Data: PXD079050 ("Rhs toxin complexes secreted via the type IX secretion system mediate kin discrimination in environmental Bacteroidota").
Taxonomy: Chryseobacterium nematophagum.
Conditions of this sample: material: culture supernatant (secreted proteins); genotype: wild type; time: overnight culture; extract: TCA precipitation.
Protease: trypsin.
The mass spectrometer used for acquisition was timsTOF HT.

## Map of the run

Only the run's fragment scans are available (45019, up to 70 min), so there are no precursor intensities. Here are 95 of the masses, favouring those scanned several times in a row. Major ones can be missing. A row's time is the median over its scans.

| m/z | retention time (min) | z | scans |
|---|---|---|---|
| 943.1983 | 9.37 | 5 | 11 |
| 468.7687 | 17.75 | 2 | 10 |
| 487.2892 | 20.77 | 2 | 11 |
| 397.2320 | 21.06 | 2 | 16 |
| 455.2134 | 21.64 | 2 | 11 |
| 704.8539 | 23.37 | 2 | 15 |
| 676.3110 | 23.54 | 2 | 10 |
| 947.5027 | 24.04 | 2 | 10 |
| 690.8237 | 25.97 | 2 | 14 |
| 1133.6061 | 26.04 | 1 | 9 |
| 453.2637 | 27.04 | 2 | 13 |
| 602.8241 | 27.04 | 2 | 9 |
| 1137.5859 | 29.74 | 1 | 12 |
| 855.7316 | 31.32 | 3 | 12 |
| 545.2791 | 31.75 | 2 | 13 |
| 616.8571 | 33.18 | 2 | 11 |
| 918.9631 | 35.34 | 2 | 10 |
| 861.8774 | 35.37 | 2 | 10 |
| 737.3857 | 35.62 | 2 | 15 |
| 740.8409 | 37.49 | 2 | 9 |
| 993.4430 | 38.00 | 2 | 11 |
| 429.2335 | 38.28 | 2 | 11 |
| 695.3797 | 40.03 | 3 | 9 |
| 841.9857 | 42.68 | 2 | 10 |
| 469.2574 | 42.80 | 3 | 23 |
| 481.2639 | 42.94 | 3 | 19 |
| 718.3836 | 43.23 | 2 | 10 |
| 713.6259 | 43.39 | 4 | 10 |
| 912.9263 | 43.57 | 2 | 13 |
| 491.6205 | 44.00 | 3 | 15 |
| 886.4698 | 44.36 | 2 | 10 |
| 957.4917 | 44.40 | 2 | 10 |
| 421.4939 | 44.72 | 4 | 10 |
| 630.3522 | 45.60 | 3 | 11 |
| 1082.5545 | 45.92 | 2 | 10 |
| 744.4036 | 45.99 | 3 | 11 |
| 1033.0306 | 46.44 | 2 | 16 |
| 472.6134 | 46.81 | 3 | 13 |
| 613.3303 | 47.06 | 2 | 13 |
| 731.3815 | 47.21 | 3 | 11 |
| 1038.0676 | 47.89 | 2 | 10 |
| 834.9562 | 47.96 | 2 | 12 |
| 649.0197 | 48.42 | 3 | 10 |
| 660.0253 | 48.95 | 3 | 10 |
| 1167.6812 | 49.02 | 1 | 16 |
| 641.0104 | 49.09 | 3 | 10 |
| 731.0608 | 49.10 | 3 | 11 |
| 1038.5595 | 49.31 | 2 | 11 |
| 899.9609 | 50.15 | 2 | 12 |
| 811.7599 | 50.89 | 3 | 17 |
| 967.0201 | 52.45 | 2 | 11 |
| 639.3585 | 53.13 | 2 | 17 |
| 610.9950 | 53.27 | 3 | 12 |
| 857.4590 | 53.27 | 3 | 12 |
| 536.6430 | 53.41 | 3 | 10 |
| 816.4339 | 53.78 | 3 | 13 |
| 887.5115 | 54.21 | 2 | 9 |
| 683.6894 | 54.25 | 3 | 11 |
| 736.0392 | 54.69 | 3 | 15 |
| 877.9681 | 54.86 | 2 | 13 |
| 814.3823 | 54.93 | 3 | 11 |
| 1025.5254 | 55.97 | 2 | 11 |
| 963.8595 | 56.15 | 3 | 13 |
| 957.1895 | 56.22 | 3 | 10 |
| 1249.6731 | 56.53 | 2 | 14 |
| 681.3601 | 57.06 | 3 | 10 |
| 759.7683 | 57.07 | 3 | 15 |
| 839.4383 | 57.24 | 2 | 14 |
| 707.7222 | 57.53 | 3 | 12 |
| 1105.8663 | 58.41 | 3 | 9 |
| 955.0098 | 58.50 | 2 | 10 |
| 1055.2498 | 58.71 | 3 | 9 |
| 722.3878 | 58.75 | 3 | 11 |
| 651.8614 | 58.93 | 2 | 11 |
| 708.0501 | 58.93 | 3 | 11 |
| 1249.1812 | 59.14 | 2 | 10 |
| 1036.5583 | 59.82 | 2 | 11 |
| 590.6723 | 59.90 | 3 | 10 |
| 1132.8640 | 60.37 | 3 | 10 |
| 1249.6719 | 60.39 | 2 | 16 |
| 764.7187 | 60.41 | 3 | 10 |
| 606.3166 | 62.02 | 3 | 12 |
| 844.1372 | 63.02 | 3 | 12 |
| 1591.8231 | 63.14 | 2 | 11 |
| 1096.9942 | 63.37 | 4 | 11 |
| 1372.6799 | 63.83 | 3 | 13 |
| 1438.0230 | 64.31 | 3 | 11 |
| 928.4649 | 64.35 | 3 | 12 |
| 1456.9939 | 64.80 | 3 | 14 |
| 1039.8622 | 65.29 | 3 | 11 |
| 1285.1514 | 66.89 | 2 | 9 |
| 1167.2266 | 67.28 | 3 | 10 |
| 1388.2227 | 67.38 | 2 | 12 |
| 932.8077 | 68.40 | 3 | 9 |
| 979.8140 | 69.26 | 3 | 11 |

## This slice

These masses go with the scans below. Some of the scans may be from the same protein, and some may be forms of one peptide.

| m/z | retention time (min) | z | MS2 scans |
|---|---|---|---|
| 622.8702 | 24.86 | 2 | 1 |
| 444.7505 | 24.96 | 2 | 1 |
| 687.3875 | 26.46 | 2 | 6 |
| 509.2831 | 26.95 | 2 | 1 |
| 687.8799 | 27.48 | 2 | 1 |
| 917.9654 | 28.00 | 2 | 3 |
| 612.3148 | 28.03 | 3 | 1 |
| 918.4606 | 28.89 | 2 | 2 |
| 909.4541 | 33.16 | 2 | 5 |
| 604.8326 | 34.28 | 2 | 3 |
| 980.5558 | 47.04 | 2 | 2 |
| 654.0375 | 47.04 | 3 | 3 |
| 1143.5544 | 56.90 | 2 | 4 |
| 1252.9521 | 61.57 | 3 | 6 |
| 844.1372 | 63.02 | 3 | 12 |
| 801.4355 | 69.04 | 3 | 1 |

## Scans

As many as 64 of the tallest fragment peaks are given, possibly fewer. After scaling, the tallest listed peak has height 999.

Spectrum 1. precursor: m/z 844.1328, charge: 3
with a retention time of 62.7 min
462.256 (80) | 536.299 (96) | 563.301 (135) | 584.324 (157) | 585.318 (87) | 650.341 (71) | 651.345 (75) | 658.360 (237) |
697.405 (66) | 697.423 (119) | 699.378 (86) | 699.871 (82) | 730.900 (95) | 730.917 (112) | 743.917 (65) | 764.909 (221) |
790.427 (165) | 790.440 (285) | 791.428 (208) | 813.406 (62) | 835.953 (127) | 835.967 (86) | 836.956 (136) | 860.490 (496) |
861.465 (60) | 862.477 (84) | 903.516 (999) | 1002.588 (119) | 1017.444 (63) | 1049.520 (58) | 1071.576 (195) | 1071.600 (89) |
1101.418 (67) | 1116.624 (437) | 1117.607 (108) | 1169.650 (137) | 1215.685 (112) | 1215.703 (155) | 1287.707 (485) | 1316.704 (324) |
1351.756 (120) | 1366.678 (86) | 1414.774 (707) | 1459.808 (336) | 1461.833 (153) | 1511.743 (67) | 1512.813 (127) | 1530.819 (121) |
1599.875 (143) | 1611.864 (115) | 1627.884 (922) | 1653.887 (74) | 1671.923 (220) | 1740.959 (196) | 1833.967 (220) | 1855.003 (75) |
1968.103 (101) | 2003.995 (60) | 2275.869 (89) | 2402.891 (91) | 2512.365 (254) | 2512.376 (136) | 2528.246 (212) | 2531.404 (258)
Assignment: KEVINLYPNPFVNVINITDISK (almost certain)
Labelled peaks:
- y4, 462.256
- b9^2, 536.299
- y5, 563.301
- b11^2, 658.360
- b6, 697.423
- b12-17^2, 699.378
- b13^2, 764.909
- y7, 790.427
- y15^2, 835.953
- b7, 860.490
- b15-17^2, 862.477
- y8, 903.516
- y9, 1002.588
- b9, 1071.576
- y10, 1116.624
- y11, 1215.703
- b12, 1414.774
- y13, 1459.808
- b14, 1627.884
- y15-17, 1653.887
- b15, 1740.959
- y16, 1833.967
- b16, 1855.003
- b17, 1968.103

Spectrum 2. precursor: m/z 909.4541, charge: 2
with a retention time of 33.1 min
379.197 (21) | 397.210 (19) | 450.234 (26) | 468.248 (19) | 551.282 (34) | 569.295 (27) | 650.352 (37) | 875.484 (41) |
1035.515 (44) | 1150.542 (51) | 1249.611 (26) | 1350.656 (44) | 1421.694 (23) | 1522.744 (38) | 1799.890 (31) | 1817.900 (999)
Assignment: [-17.0265]-QAITATVDC[+57.0215]PSSDITKK (highly likely)
Labelled peaks:
- b4-18, 379.197
- b4, 397.210
- b5-18, 450.234
- b5, 468.248
- b6-18, 551.282
- b6, 569.295
- b7-18, 650.352
- y8, 875.484
- y9, 1035.515
- y10, 1150.542
- y11, 1249.611
- y12, 1350.656
- y13, 1421.694
- y14, 1522.744
- precursor, 1817.900

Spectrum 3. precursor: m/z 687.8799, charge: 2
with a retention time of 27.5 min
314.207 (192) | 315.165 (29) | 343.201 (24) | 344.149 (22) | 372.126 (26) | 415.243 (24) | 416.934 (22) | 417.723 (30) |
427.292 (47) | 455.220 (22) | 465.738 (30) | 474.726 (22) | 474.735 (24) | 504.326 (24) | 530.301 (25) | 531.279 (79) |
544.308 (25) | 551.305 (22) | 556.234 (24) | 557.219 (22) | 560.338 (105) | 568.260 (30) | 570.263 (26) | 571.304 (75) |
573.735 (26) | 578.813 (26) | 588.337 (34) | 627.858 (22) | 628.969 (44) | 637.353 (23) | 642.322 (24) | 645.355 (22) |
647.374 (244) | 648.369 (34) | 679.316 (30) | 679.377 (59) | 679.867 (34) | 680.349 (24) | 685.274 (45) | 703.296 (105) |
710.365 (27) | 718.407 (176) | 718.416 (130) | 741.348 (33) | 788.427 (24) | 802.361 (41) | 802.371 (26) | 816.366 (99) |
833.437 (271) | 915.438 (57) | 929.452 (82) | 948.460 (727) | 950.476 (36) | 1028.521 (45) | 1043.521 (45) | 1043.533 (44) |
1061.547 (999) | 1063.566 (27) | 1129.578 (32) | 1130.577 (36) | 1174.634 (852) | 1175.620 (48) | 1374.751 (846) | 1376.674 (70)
Assignment: SIIIN[+0.9840]DASGKQ[+0.9840]VK (almost certain)
Labelled peaks:
- b3, 314.207
- internal-GKQ[+0.9840], 315.165
- b4, 427.292
- y9-18^2, 465.738
- y9^2, 474.735
- y10^2, 531.279
- y5, 560.338
- y11-18^2, 578.813
- y6, 647.374
- b7-18, 710.365
- y7, 718.407
- y8, 833.437
- y9, 948.460
- y10-18, 1043.533
- y10, 1061.547
- b11, 1129.578
- b11 13C, 1130.577
- y11, 1174.634
- precursor, 1374.751

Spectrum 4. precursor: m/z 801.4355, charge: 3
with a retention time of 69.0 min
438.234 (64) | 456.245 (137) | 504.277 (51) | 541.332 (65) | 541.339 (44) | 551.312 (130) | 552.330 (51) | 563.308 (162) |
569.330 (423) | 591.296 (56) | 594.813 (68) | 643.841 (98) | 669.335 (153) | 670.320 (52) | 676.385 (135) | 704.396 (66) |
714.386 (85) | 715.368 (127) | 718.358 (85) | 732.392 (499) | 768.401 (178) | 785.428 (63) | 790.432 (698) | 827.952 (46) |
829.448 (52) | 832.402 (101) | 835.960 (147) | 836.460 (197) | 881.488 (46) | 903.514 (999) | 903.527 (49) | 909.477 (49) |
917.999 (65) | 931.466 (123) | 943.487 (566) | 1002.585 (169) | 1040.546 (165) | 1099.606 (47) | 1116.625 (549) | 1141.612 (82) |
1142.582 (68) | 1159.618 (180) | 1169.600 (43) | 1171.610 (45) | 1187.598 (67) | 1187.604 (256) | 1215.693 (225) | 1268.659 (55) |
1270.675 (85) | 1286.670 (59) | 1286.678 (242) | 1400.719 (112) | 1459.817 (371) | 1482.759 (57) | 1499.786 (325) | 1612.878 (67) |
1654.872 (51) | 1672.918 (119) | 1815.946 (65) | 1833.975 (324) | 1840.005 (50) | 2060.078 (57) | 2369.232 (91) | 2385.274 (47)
Relative to scan 1, the neutral mass is about 128.09 Da lighter. Shared peaks include that scan's y7, y8, y9, y10, y11, y13, y15^2 and y16. Shifted by that mass: that scan's b6 to 569.330 (b5 here), b7 to 732.392 (b6 here), b9 to 943.487 (b8 here), b12 to 1286.678 (b11 here), b14 to 1499.786 (b13 here).
Assignment: EVINLYPNPFVNVINITDISK (almost certain)
Labelled peaks:
- b4-18, 438.234
- b4, 456.245
- a5, 541.332
- y5, 563.308
- b5, 569.330
- internal-PNPFVN, 669.335
- y6, 676.385
- a6, 704.396
- b6-18, 714.386
- b6-17, 715.368
- b6, 732.392
- y7, 790.432
- b7, 829.448
- y15^2, 835.960
- y15^2 13C, 836.460
- y8, 903.514
- b8, 943.487
- y9, 1002.585
- b9, 1040.546
- y10-17, 1099.606
- y10, 1116.625
- a10, 1159.618
- b10-18, 1169.600
- b10, 1187.604
- y11, 1215.693
- b11-18, 1268.659
- b11, 1286.678
- b12, 1400.719
- y13, 1459.817
- b13-17, 1482.759
- b13, 1499.786
- b14, 1612.878
- y16, 1833.975
- b16, 1840.005

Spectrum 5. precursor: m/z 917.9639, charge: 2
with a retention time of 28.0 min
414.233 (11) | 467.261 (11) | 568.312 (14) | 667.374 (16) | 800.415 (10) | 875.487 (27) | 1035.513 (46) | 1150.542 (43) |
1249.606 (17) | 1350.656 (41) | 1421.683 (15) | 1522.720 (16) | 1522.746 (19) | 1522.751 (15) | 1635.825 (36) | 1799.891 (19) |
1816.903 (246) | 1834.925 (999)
Relative to scan 2, this peptide measures about 17.02 Da heavier. Shared peaks include scan 2's y8, y9, y10, y11, y12, y13 and y14. Shifted by that mass: that scan's b4 to 414.233.
Assignment: QAITATVDC[+57.0215]PSSDITKK (almost certain)
Labelled peaks:
- b4, 414.233
- b5-18, 467.261
- b6-18, 568.312
- b7-18, 667.374
- b8, 800.415
- y8, 875.487
- y9, 1035.513
- y10, 1150.542
- y11, 1249.606
- y12, 1350.656
- y13, 1421.683
- y14, 1522.746
- y15, 1635.825
- precursor, 1834.925

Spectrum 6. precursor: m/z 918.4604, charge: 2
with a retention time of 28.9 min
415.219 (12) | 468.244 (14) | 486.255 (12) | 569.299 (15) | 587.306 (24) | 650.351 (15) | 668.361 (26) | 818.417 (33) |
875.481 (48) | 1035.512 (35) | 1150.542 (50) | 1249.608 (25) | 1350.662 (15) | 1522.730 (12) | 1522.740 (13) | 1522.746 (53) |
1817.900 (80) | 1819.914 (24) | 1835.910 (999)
Compared with scan 5, this peptide measures about 0.99 Da heavier. Shared peaks include scan 5's y8, y9, y10, y11, y12 and y14. Moved by the same mass: that scan's b4 to 415.219.
Assignment: Q[+0.9840]AITATVDC[+57.0215]PSSDITKK (almost certain)
Labelled peaks:
- b4, 415.219
- b5-18, 468.244
- b5, 486.255
- b6, 587.306
- b7-18, 668.361
- y15^2, 818.417
- y8, 875.481
- y9, 1035.512
- y10, 1150.542
- y11, 1249.608
- y12, 1350.662
- y14, 1522.740
- precursor, 1835.910

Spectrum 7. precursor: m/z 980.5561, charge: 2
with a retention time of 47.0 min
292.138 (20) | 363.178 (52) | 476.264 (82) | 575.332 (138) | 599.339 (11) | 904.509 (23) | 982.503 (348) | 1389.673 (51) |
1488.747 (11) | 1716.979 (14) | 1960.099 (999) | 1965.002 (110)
Assignment: KDEILSLEKPVIIFC[+57.0215]R (about even)
Labelled peaks:
- b5, 599.339
- y7, 904.509
- y14, 1716.979
- precursor, 1960.099

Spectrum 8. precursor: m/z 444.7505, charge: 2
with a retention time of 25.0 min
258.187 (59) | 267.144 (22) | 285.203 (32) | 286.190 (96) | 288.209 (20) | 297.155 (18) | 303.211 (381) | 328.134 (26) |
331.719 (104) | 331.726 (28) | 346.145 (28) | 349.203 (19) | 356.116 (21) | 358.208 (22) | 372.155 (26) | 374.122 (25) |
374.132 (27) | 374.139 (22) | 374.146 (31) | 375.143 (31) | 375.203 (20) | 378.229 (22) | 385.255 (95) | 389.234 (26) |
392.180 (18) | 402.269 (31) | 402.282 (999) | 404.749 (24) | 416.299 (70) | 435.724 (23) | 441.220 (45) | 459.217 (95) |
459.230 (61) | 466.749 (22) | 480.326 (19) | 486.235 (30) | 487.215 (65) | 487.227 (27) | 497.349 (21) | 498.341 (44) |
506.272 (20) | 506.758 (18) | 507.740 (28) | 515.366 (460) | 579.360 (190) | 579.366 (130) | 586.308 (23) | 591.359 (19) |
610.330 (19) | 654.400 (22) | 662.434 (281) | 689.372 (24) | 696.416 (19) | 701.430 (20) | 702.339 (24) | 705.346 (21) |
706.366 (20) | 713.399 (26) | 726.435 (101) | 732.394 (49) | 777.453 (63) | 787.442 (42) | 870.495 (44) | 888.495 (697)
Assignment: [-17.0265]-QDFLVKR (more likely than not)
Labelled peaks:
- y4^2, 258.187
- y2-18, 285.203
- y2-17, 286.190
- y2, 303.211
- y5^2, 331.719
- a3, 346.145
- b3, 374.132
- y3-17, 385.255
- y6^2, 389.234
- y3, 402.282
- b4, 487.215
- y4-17, 498.341
- y4, 515.366
- y5, 662.434
- y6, 777.453
- precursor, 888.495

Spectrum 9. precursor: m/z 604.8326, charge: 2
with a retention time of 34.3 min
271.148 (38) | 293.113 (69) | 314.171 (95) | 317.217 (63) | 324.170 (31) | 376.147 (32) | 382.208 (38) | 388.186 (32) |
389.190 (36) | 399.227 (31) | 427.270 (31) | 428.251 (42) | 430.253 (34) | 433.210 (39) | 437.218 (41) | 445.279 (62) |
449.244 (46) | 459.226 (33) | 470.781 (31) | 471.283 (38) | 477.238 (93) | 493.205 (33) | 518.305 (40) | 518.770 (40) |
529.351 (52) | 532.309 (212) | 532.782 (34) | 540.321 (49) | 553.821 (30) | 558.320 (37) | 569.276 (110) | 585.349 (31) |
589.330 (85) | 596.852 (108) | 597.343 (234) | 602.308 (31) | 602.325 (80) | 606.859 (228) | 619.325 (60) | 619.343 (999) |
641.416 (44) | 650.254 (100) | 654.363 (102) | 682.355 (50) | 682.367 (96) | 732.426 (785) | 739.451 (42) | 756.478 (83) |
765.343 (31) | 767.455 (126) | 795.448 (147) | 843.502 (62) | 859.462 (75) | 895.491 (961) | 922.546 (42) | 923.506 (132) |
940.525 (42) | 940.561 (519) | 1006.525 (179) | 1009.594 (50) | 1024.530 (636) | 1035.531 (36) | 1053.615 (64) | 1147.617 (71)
Assignment: ALEYLSSQGLK (almost certain)
Labelled peaks:
- internal-EY, 293.113
- b3, 314.171
- y3, 317.217
- y4-18, 427.270
- y4-17, 428.251
- y4, 445.279
- a4, 449.244
- b4-18, 459.226
- b4, 477.238
- y5, 532.309
- y6-17, 602.308
- y6, 619.343
- y7, 732.426
- y8, 895.491
- y9-18, 1006.525
- y9, 1024.530

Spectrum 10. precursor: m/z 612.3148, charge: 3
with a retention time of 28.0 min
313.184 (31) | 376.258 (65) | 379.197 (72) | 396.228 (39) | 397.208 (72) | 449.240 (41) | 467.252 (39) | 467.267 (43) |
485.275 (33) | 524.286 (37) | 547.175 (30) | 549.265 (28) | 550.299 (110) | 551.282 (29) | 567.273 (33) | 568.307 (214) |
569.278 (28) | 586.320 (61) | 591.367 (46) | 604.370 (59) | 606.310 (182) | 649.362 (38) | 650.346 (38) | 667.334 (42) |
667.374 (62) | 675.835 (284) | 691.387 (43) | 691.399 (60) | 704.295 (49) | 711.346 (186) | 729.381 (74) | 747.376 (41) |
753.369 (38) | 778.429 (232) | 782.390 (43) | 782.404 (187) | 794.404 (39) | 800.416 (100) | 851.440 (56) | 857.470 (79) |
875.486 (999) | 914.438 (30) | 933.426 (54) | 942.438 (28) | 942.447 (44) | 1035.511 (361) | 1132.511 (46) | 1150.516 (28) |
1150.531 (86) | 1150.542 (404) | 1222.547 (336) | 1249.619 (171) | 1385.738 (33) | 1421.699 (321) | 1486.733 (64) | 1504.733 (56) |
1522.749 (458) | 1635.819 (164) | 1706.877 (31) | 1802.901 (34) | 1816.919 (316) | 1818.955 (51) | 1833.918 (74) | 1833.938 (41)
Same neutral mass as scan 5, in a different charge state and at about the same time. Shared peaks include scan 5's b8, y8, y9, y10, y11, y13, y14 and y15.
Assignment: QAITATVDC[+57.0215]PSSDITKK (almost certain)
Labelled peaks:
- b3, 313.184
- y3, 376.258
- b4-18, 396.228
- b4-17, 397.208
- b5-18, 467.267
- b5, 485.275
- b6-18, 568.307
- b6, 586.320
- y5, 604.370
- precursor-18^3, 606.310
- b7-18, 667.374
- y12^2, 675.835
- y6, 691.399
- y13^2, 711.346
- y14-17^2, 753.369
- y7, 778.429
- b8-18, 782.404
- b8, 800.416
- y8-18, 857.470
- y8, 875.486
- b9-18, 942.438
- y9, 1035.511
- y10-18, 1132.511
- y10, 1150.542
- y11, 1249.619
- y13, 1421.699
- y14-18, 1504.733
- y14, 1522.749
- y15, 1635.819
- y16, 1706.877

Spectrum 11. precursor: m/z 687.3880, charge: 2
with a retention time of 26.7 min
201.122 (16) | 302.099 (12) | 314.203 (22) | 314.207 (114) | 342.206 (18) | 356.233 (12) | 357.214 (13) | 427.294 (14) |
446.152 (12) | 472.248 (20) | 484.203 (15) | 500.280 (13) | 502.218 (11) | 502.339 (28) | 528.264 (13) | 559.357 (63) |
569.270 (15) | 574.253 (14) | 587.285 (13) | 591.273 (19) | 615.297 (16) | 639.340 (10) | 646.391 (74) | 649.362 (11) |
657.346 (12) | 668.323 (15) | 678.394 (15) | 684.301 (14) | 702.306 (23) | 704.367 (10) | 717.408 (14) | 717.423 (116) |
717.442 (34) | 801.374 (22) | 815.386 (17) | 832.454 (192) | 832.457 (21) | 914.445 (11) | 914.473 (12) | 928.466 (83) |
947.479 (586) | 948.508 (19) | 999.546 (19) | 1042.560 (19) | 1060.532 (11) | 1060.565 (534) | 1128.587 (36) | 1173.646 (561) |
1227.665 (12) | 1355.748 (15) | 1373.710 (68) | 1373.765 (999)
Compared with scan 3, this peptide measures about 0.98 Da lighter. Recurring here: scan 3's b3 and b4. Moved by the same mass: that scan's b11 to 1128.587, y5 to 559.357, y6 to 646.391, y7 to 717.423, y8 to 832.454.
Assignment: SIIIN[+0.9840]DASGKQVK (almost certain)
Labelled peaks:
- b2, 201.122
- internal-N[+0.9840]DA, 302.099
- b3, 314.207
- y3-17, 357.214
- b4, 427.294
- y4, 502.339
- y5, 559.357
- b6-18, 639.340
- y6, 646.391
- b6, 657.346
- y7, 717.423
- y8, 832.454
- y9, 947.479
- y10-18, 1042.560
- y10, 1060.565
- b11, 1128.587
- y11, 1173.646
- b12, 1227.665
- precursor, 1373.765

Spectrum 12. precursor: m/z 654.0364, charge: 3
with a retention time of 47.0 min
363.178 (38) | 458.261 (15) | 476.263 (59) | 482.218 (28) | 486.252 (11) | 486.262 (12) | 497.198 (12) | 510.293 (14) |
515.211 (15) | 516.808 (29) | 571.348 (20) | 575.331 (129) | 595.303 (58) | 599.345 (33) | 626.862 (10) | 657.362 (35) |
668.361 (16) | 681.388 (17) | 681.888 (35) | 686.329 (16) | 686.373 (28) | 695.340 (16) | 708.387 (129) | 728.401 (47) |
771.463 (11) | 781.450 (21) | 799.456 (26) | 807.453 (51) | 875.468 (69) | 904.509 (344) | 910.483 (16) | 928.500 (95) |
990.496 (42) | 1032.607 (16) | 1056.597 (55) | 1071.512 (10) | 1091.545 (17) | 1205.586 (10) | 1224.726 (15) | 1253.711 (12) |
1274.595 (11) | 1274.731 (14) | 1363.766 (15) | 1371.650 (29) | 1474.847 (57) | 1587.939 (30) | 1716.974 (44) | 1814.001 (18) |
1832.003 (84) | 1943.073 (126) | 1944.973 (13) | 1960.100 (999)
Assignment: KDEILSLEKPVIIFC[+57.0215]R (almost certain)
Labelled peaks:
- a4, 458.261
- y3, 482.218
- b4, 486.252
- y8^2, 516.808
- a5, 571.348
- y4, 595.303
- b5, 599.345
- b11^2, 626.862
- b6-18, 668.361
- y11^2, 681.388
- b6, 686.373
- y5, 708.387
- a7, 771.463
- b7-18, 781.450
- b7, 799.456
- y6, 807.453
- y7, 904.509
- b8-18, 910.483
- b8, 928.500
- y8, 1032.607
- b9, 1056.597
- y10, 1274.731
- y12, 1474.847
- y13, 1587.939
- y14, 1716.974
- y15-18, 1814.001
- y15, 1832.003
- precursor, 1960.100

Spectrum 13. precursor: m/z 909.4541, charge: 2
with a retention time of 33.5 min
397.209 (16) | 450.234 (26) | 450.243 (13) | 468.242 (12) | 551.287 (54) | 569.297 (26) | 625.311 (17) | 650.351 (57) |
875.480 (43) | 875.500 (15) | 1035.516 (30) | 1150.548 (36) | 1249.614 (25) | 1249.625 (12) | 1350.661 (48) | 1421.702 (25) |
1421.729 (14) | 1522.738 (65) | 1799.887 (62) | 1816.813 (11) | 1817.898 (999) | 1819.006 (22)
Same precursor as scan 2 and at about the same time. Recurring here: scan 2's b6, y8, y9, y10, y11, y12, y13 and y14.
Assignment: [-17.0265]-QAITATVDC[+57.0215]PSSDITKK (highly likely)
Labelled peaks:
- b4, 397.209
- b5-18, 450.234
- b5, 468.242
- b6-18, 551.287
- b6, 569.297
- y11^2, 625.311
- b7-18, 650.351
- y8, 875.480
- y9, 1035.516
- y10, 1150.548
- y11, 1249.614
- y12, 1350.661
- y13, 1421.702
- y14, 1522.738
- precursor, 1817.898

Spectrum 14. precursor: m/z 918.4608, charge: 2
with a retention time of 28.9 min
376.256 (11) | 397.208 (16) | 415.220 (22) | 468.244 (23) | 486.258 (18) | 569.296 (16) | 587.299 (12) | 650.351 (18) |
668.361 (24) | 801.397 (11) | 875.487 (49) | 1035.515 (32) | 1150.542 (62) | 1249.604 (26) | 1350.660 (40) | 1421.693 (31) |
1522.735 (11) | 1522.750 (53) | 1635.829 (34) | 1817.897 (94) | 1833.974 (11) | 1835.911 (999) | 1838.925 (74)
The same precursor as scan 6 and at about the same time. Recurring here: that scan's b5, b6, y8, y9, y10, y11, y12 and y14.
Assignment: Q[+0.9840]AITATVDC[+57.0215]PSSDITKK (almost certain)
Labelled peaks:
- y3, 376.256
- b4-18, 397.208
- b4, 415.220
- b5-18, 468.244
- b5, 486.258
- b6-18, 569.296
- b6, 587.299
- b7-18, 668.361
- b8, 801.397
- y8, 875.487
- y9, 1035.515
- y10, 1150.542
- y11, 1249.604
- y12, 1350.660
- y13, 1421.693
- y14, 1522.735
- y15, 1635.829
- precursor, 1835.911

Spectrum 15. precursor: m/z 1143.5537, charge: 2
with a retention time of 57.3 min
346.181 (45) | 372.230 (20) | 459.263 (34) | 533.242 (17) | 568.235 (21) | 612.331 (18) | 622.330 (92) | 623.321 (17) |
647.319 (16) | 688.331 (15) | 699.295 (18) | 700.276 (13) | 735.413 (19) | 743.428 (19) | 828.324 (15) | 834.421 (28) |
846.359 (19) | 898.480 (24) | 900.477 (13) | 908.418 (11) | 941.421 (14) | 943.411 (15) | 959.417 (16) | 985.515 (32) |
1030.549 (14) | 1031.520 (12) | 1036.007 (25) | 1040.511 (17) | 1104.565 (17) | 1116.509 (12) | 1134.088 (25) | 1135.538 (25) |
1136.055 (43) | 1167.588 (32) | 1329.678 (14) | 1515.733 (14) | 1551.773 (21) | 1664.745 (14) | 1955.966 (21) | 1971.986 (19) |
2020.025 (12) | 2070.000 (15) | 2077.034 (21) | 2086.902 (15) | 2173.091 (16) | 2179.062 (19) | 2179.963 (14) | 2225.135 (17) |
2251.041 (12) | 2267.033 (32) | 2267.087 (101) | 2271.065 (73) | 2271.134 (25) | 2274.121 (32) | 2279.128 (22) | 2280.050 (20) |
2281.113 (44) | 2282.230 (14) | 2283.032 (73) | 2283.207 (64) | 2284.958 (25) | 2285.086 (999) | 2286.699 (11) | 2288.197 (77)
Assignment: no peptide assigned
A peptide near this m/z would explain some peaks: NTNGQAMQIDNLSYIYLGNR (2+), giving y3 346.181, y5 622.330, y6 735.413, y7 898.480, y8 985.515, y17 1955.966, y18 2070.000

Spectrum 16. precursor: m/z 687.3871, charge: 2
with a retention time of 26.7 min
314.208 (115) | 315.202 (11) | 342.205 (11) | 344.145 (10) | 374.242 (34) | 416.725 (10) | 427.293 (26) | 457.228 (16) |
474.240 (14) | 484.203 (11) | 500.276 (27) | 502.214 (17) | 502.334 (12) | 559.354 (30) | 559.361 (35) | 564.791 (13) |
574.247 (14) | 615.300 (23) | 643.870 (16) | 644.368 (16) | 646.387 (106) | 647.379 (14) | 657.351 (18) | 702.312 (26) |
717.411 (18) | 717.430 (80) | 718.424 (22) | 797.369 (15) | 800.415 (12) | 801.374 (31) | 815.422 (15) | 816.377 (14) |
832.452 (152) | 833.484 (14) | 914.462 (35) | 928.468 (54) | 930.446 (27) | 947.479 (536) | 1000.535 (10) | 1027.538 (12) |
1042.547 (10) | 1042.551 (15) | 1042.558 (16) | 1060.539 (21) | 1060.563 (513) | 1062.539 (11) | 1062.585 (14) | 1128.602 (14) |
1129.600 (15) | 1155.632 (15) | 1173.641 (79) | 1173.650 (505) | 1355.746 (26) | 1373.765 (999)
The same precursor as scan 11 and at about the same time. Recurring here: scan 11's y4, y5, y6, y7, y8, y9, y10 and y11.
Assignment: SIIIN[+0.9840]DASGKQVK (almost certain)
Labelled peaks:
- b3, 314.208
- internal-IIN[+0.9840], 342.205
- internal-IN[+0.9840]D, 344.145
- y3, 374.242
- y8^2, 416.725
- b4, 427.293
- internal-IIN[+0.9840]D, 457.228
- y9^2, 474.240
- y4, 502.334
- y5, 559.354
- b11^2, 564.791
- y12^2, 643.870
- y12^2 13C, 644.368
- y6, 646.387
- b6, 657.351
- y7, 717.430
- b8, 815.422
- y8, 832.452
- y9-17, 930.446
- y9, 947.479
- b10, 1000.535
- y10-18, 1042.551
- y10, 1060.563
- b11, 1128.602
- b11 13C, 1129.600
- y11-18, 1155.632
- y11, 1173.650
- precursor, 1373.765

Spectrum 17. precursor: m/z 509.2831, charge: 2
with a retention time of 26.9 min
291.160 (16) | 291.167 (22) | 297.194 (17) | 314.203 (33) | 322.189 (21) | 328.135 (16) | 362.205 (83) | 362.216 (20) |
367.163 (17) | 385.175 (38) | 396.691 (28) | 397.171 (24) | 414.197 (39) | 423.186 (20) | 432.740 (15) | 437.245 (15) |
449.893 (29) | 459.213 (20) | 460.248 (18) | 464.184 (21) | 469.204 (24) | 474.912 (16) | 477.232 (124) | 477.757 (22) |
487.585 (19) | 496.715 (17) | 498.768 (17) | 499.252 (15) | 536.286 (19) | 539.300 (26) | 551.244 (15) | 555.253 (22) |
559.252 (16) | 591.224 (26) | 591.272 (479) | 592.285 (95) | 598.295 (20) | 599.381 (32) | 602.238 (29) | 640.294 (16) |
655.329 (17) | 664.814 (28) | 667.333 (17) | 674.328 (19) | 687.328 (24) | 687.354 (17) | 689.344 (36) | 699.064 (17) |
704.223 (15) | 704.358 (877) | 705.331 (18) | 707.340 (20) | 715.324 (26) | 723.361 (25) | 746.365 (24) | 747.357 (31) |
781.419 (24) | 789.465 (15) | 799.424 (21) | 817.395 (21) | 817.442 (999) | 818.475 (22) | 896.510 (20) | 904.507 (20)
Relative to scan 16, this peptide measures about 356.21 Da lighter. Shared peaks include scan 16's b3. Moved by the same mass: scan 16's y9 to 591.272 (y6 here), y10 to 704.358 (y7 here), y11 to 817.442 (y8 here).
Assignment: SIIINDASGK (almost certain)
Labelled peaks:
- y3, 291.167
- b3, 314.203
- y4, 362.205
- internal-INDA, 414.197
- y5-18, 459.213
- y5, 477.232
- y6, 591.272
- y7-17, 687.328
- y7, 704.358
- y8-18, 799.424
- y8, 817.442

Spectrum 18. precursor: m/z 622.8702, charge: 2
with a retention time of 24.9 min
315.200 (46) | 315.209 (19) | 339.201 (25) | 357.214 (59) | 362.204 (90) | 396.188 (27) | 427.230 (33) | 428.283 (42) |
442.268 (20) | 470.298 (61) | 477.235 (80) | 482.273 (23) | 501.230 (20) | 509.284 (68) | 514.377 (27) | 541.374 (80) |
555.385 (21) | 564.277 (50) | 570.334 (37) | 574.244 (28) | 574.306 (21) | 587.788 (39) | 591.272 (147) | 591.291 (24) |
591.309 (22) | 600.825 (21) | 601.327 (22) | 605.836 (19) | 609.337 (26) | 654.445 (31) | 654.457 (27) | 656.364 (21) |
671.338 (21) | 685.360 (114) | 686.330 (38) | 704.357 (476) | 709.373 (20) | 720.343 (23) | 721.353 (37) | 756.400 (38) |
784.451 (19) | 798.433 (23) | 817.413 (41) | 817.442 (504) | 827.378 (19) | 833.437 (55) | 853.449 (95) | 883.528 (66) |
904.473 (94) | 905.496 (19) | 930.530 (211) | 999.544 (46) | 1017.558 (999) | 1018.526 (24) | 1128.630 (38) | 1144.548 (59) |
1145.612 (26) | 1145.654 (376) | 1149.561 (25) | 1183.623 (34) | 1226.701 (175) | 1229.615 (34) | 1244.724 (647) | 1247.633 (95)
Relative to scan 17, this peptide measures about 227.17 Da heavier. Recurring here: that scan's y4, y5, y6, y7 and y8. Moved by the same mass: scan 17's b3 to 541.374 (b5 here).
Assignment: VKSIIINDASGK (almost certain)
Labelled peaks:
- b3, 315.200
- y4, 362.204
- b4, 428.283
- b8^2, 442.268
- y5, 477.235
- y10^2, 509.284
- b5, 541.374
- y6-17, 574.244
- y6, 591.272
- b6, 654.457
- y7, 704.357
- y8, 817.442
- b8, 883.528
- y9, 930.530
- y10-18, 999.544
- y10, 1017.558
- y11-17, 1128.630
- y11, 1145.654
- precursor, 1244.724

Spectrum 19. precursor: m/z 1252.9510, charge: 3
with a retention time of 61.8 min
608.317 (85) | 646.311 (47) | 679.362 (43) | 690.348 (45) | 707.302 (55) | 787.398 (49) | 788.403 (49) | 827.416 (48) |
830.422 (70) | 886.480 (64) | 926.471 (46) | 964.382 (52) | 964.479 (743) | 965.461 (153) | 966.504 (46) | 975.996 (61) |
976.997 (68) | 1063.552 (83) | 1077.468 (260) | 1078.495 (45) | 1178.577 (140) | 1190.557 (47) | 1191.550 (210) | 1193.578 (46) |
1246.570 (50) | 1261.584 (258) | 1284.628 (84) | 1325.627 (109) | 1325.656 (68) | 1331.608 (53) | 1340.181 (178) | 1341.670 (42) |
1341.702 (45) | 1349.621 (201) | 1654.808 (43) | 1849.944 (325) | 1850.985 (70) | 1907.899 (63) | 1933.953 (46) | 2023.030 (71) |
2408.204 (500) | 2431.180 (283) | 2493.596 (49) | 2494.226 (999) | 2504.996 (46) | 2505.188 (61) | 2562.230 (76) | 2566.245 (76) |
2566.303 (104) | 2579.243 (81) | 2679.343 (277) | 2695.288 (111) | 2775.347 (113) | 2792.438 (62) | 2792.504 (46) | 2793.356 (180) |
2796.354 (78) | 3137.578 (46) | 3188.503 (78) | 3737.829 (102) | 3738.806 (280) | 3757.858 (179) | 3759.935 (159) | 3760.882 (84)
Assignment: no reliable match
A peptide near this m/z would explain some peaks: NGTFEASEQILASPTSTATPVTNLFDVPSTAYNGVR (3+), giving y5 608.317, b7 707.302, y9 964.479, y10 1063.552, y11 1178.577, y12 1325.656, y17 1849.944, y23 2408.204, y27 2792.438

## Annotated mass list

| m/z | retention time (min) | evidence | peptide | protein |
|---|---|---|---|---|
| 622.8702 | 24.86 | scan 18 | VKSIIINDASGK | T9SS C-terminal target domain-containing protein (A0A3M7L7M7) |
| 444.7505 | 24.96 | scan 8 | [-17.0265]-QDFLVKR (uncertain) | - |
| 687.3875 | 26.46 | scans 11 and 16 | SIIIN[+0.9840]DASGKQVK | T9SS C-terminal target domain-containing protein (A0A3M7L7M7) |
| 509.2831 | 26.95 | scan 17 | SIIINDASGK | T9SS C-terminal target domain-containing protein (A0A3M7L7M7) |
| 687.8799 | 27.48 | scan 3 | SIIIN[+0.9840]DASGKQ[+0.9840]VK | T9SS C-terminal target domain-containing protein (A0A3M7L7M7) |
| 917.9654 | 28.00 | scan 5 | QAITATVDC[+57.0215]PSSDITKK | T9SS C-terminal target domain-containing protein (A0A3M7L7M7) |
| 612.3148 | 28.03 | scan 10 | QAITATVDC[+57.0215]PSSDITKK | T9SS C-terminal target domain-containing protein (A0A3M7L7M7) |
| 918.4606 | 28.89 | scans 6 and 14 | Q[+0.9840]AITATVDC[+57.0215]PSSDITKK | T9SS C-terminal target domain-containing protein (A0A3M7L7M7) |
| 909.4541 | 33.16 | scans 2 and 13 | [-17.0265]-QAITATVDC[+57.0215]PSSDITKK | T9SS C-terminal target domain-containing protein (A0A3M7L7M7) |
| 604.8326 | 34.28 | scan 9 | ALEYLSSQGLK | Rhodanese-like domain-containing protein (A0A3M7L805) |
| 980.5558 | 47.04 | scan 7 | KDEILSLEKPVIIFC[+57.0215]R (uncertain) | Rhodanese-like domain-containing protein (A0A3M7L805), if the peptide is right |
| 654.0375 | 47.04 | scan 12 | KDEILSLEKPVIIFC[+57.0215]R | Rhodanese-like domain-containing protein (A0A3M7L805) |
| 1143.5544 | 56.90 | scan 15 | unlabelled | - |
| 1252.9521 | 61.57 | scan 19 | unlabelled | - |
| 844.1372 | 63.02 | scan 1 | KEVINLYPNPFVNVINITDISK | T9SS C-terminal target domain-containing protein (A0A3M7L7M7) |
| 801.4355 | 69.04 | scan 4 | EVINLYPNPFVNVINITDISK | T9SS C-terminal target domain-containing protein (A0A3M7L7M7) |

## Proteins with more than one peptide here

- Scans 1, 2, 3, 4, 5, 6, 10, 11, 13, 14, 16, 17 and 18: 6 peptides of T9SS C-terminal target domain-containing protein (D1632_13480, A0A3M7L7M7). These scans cover residues 823-875 of its 913 residues.
- Scans 9 and 12: 2 peptides of Rhodanese-like domain-containing protein (D1632_14205, A0A3M7L805). These scans cover residues 44-59 and 67-77 of its 99 residues. Scan 7 may belong here too.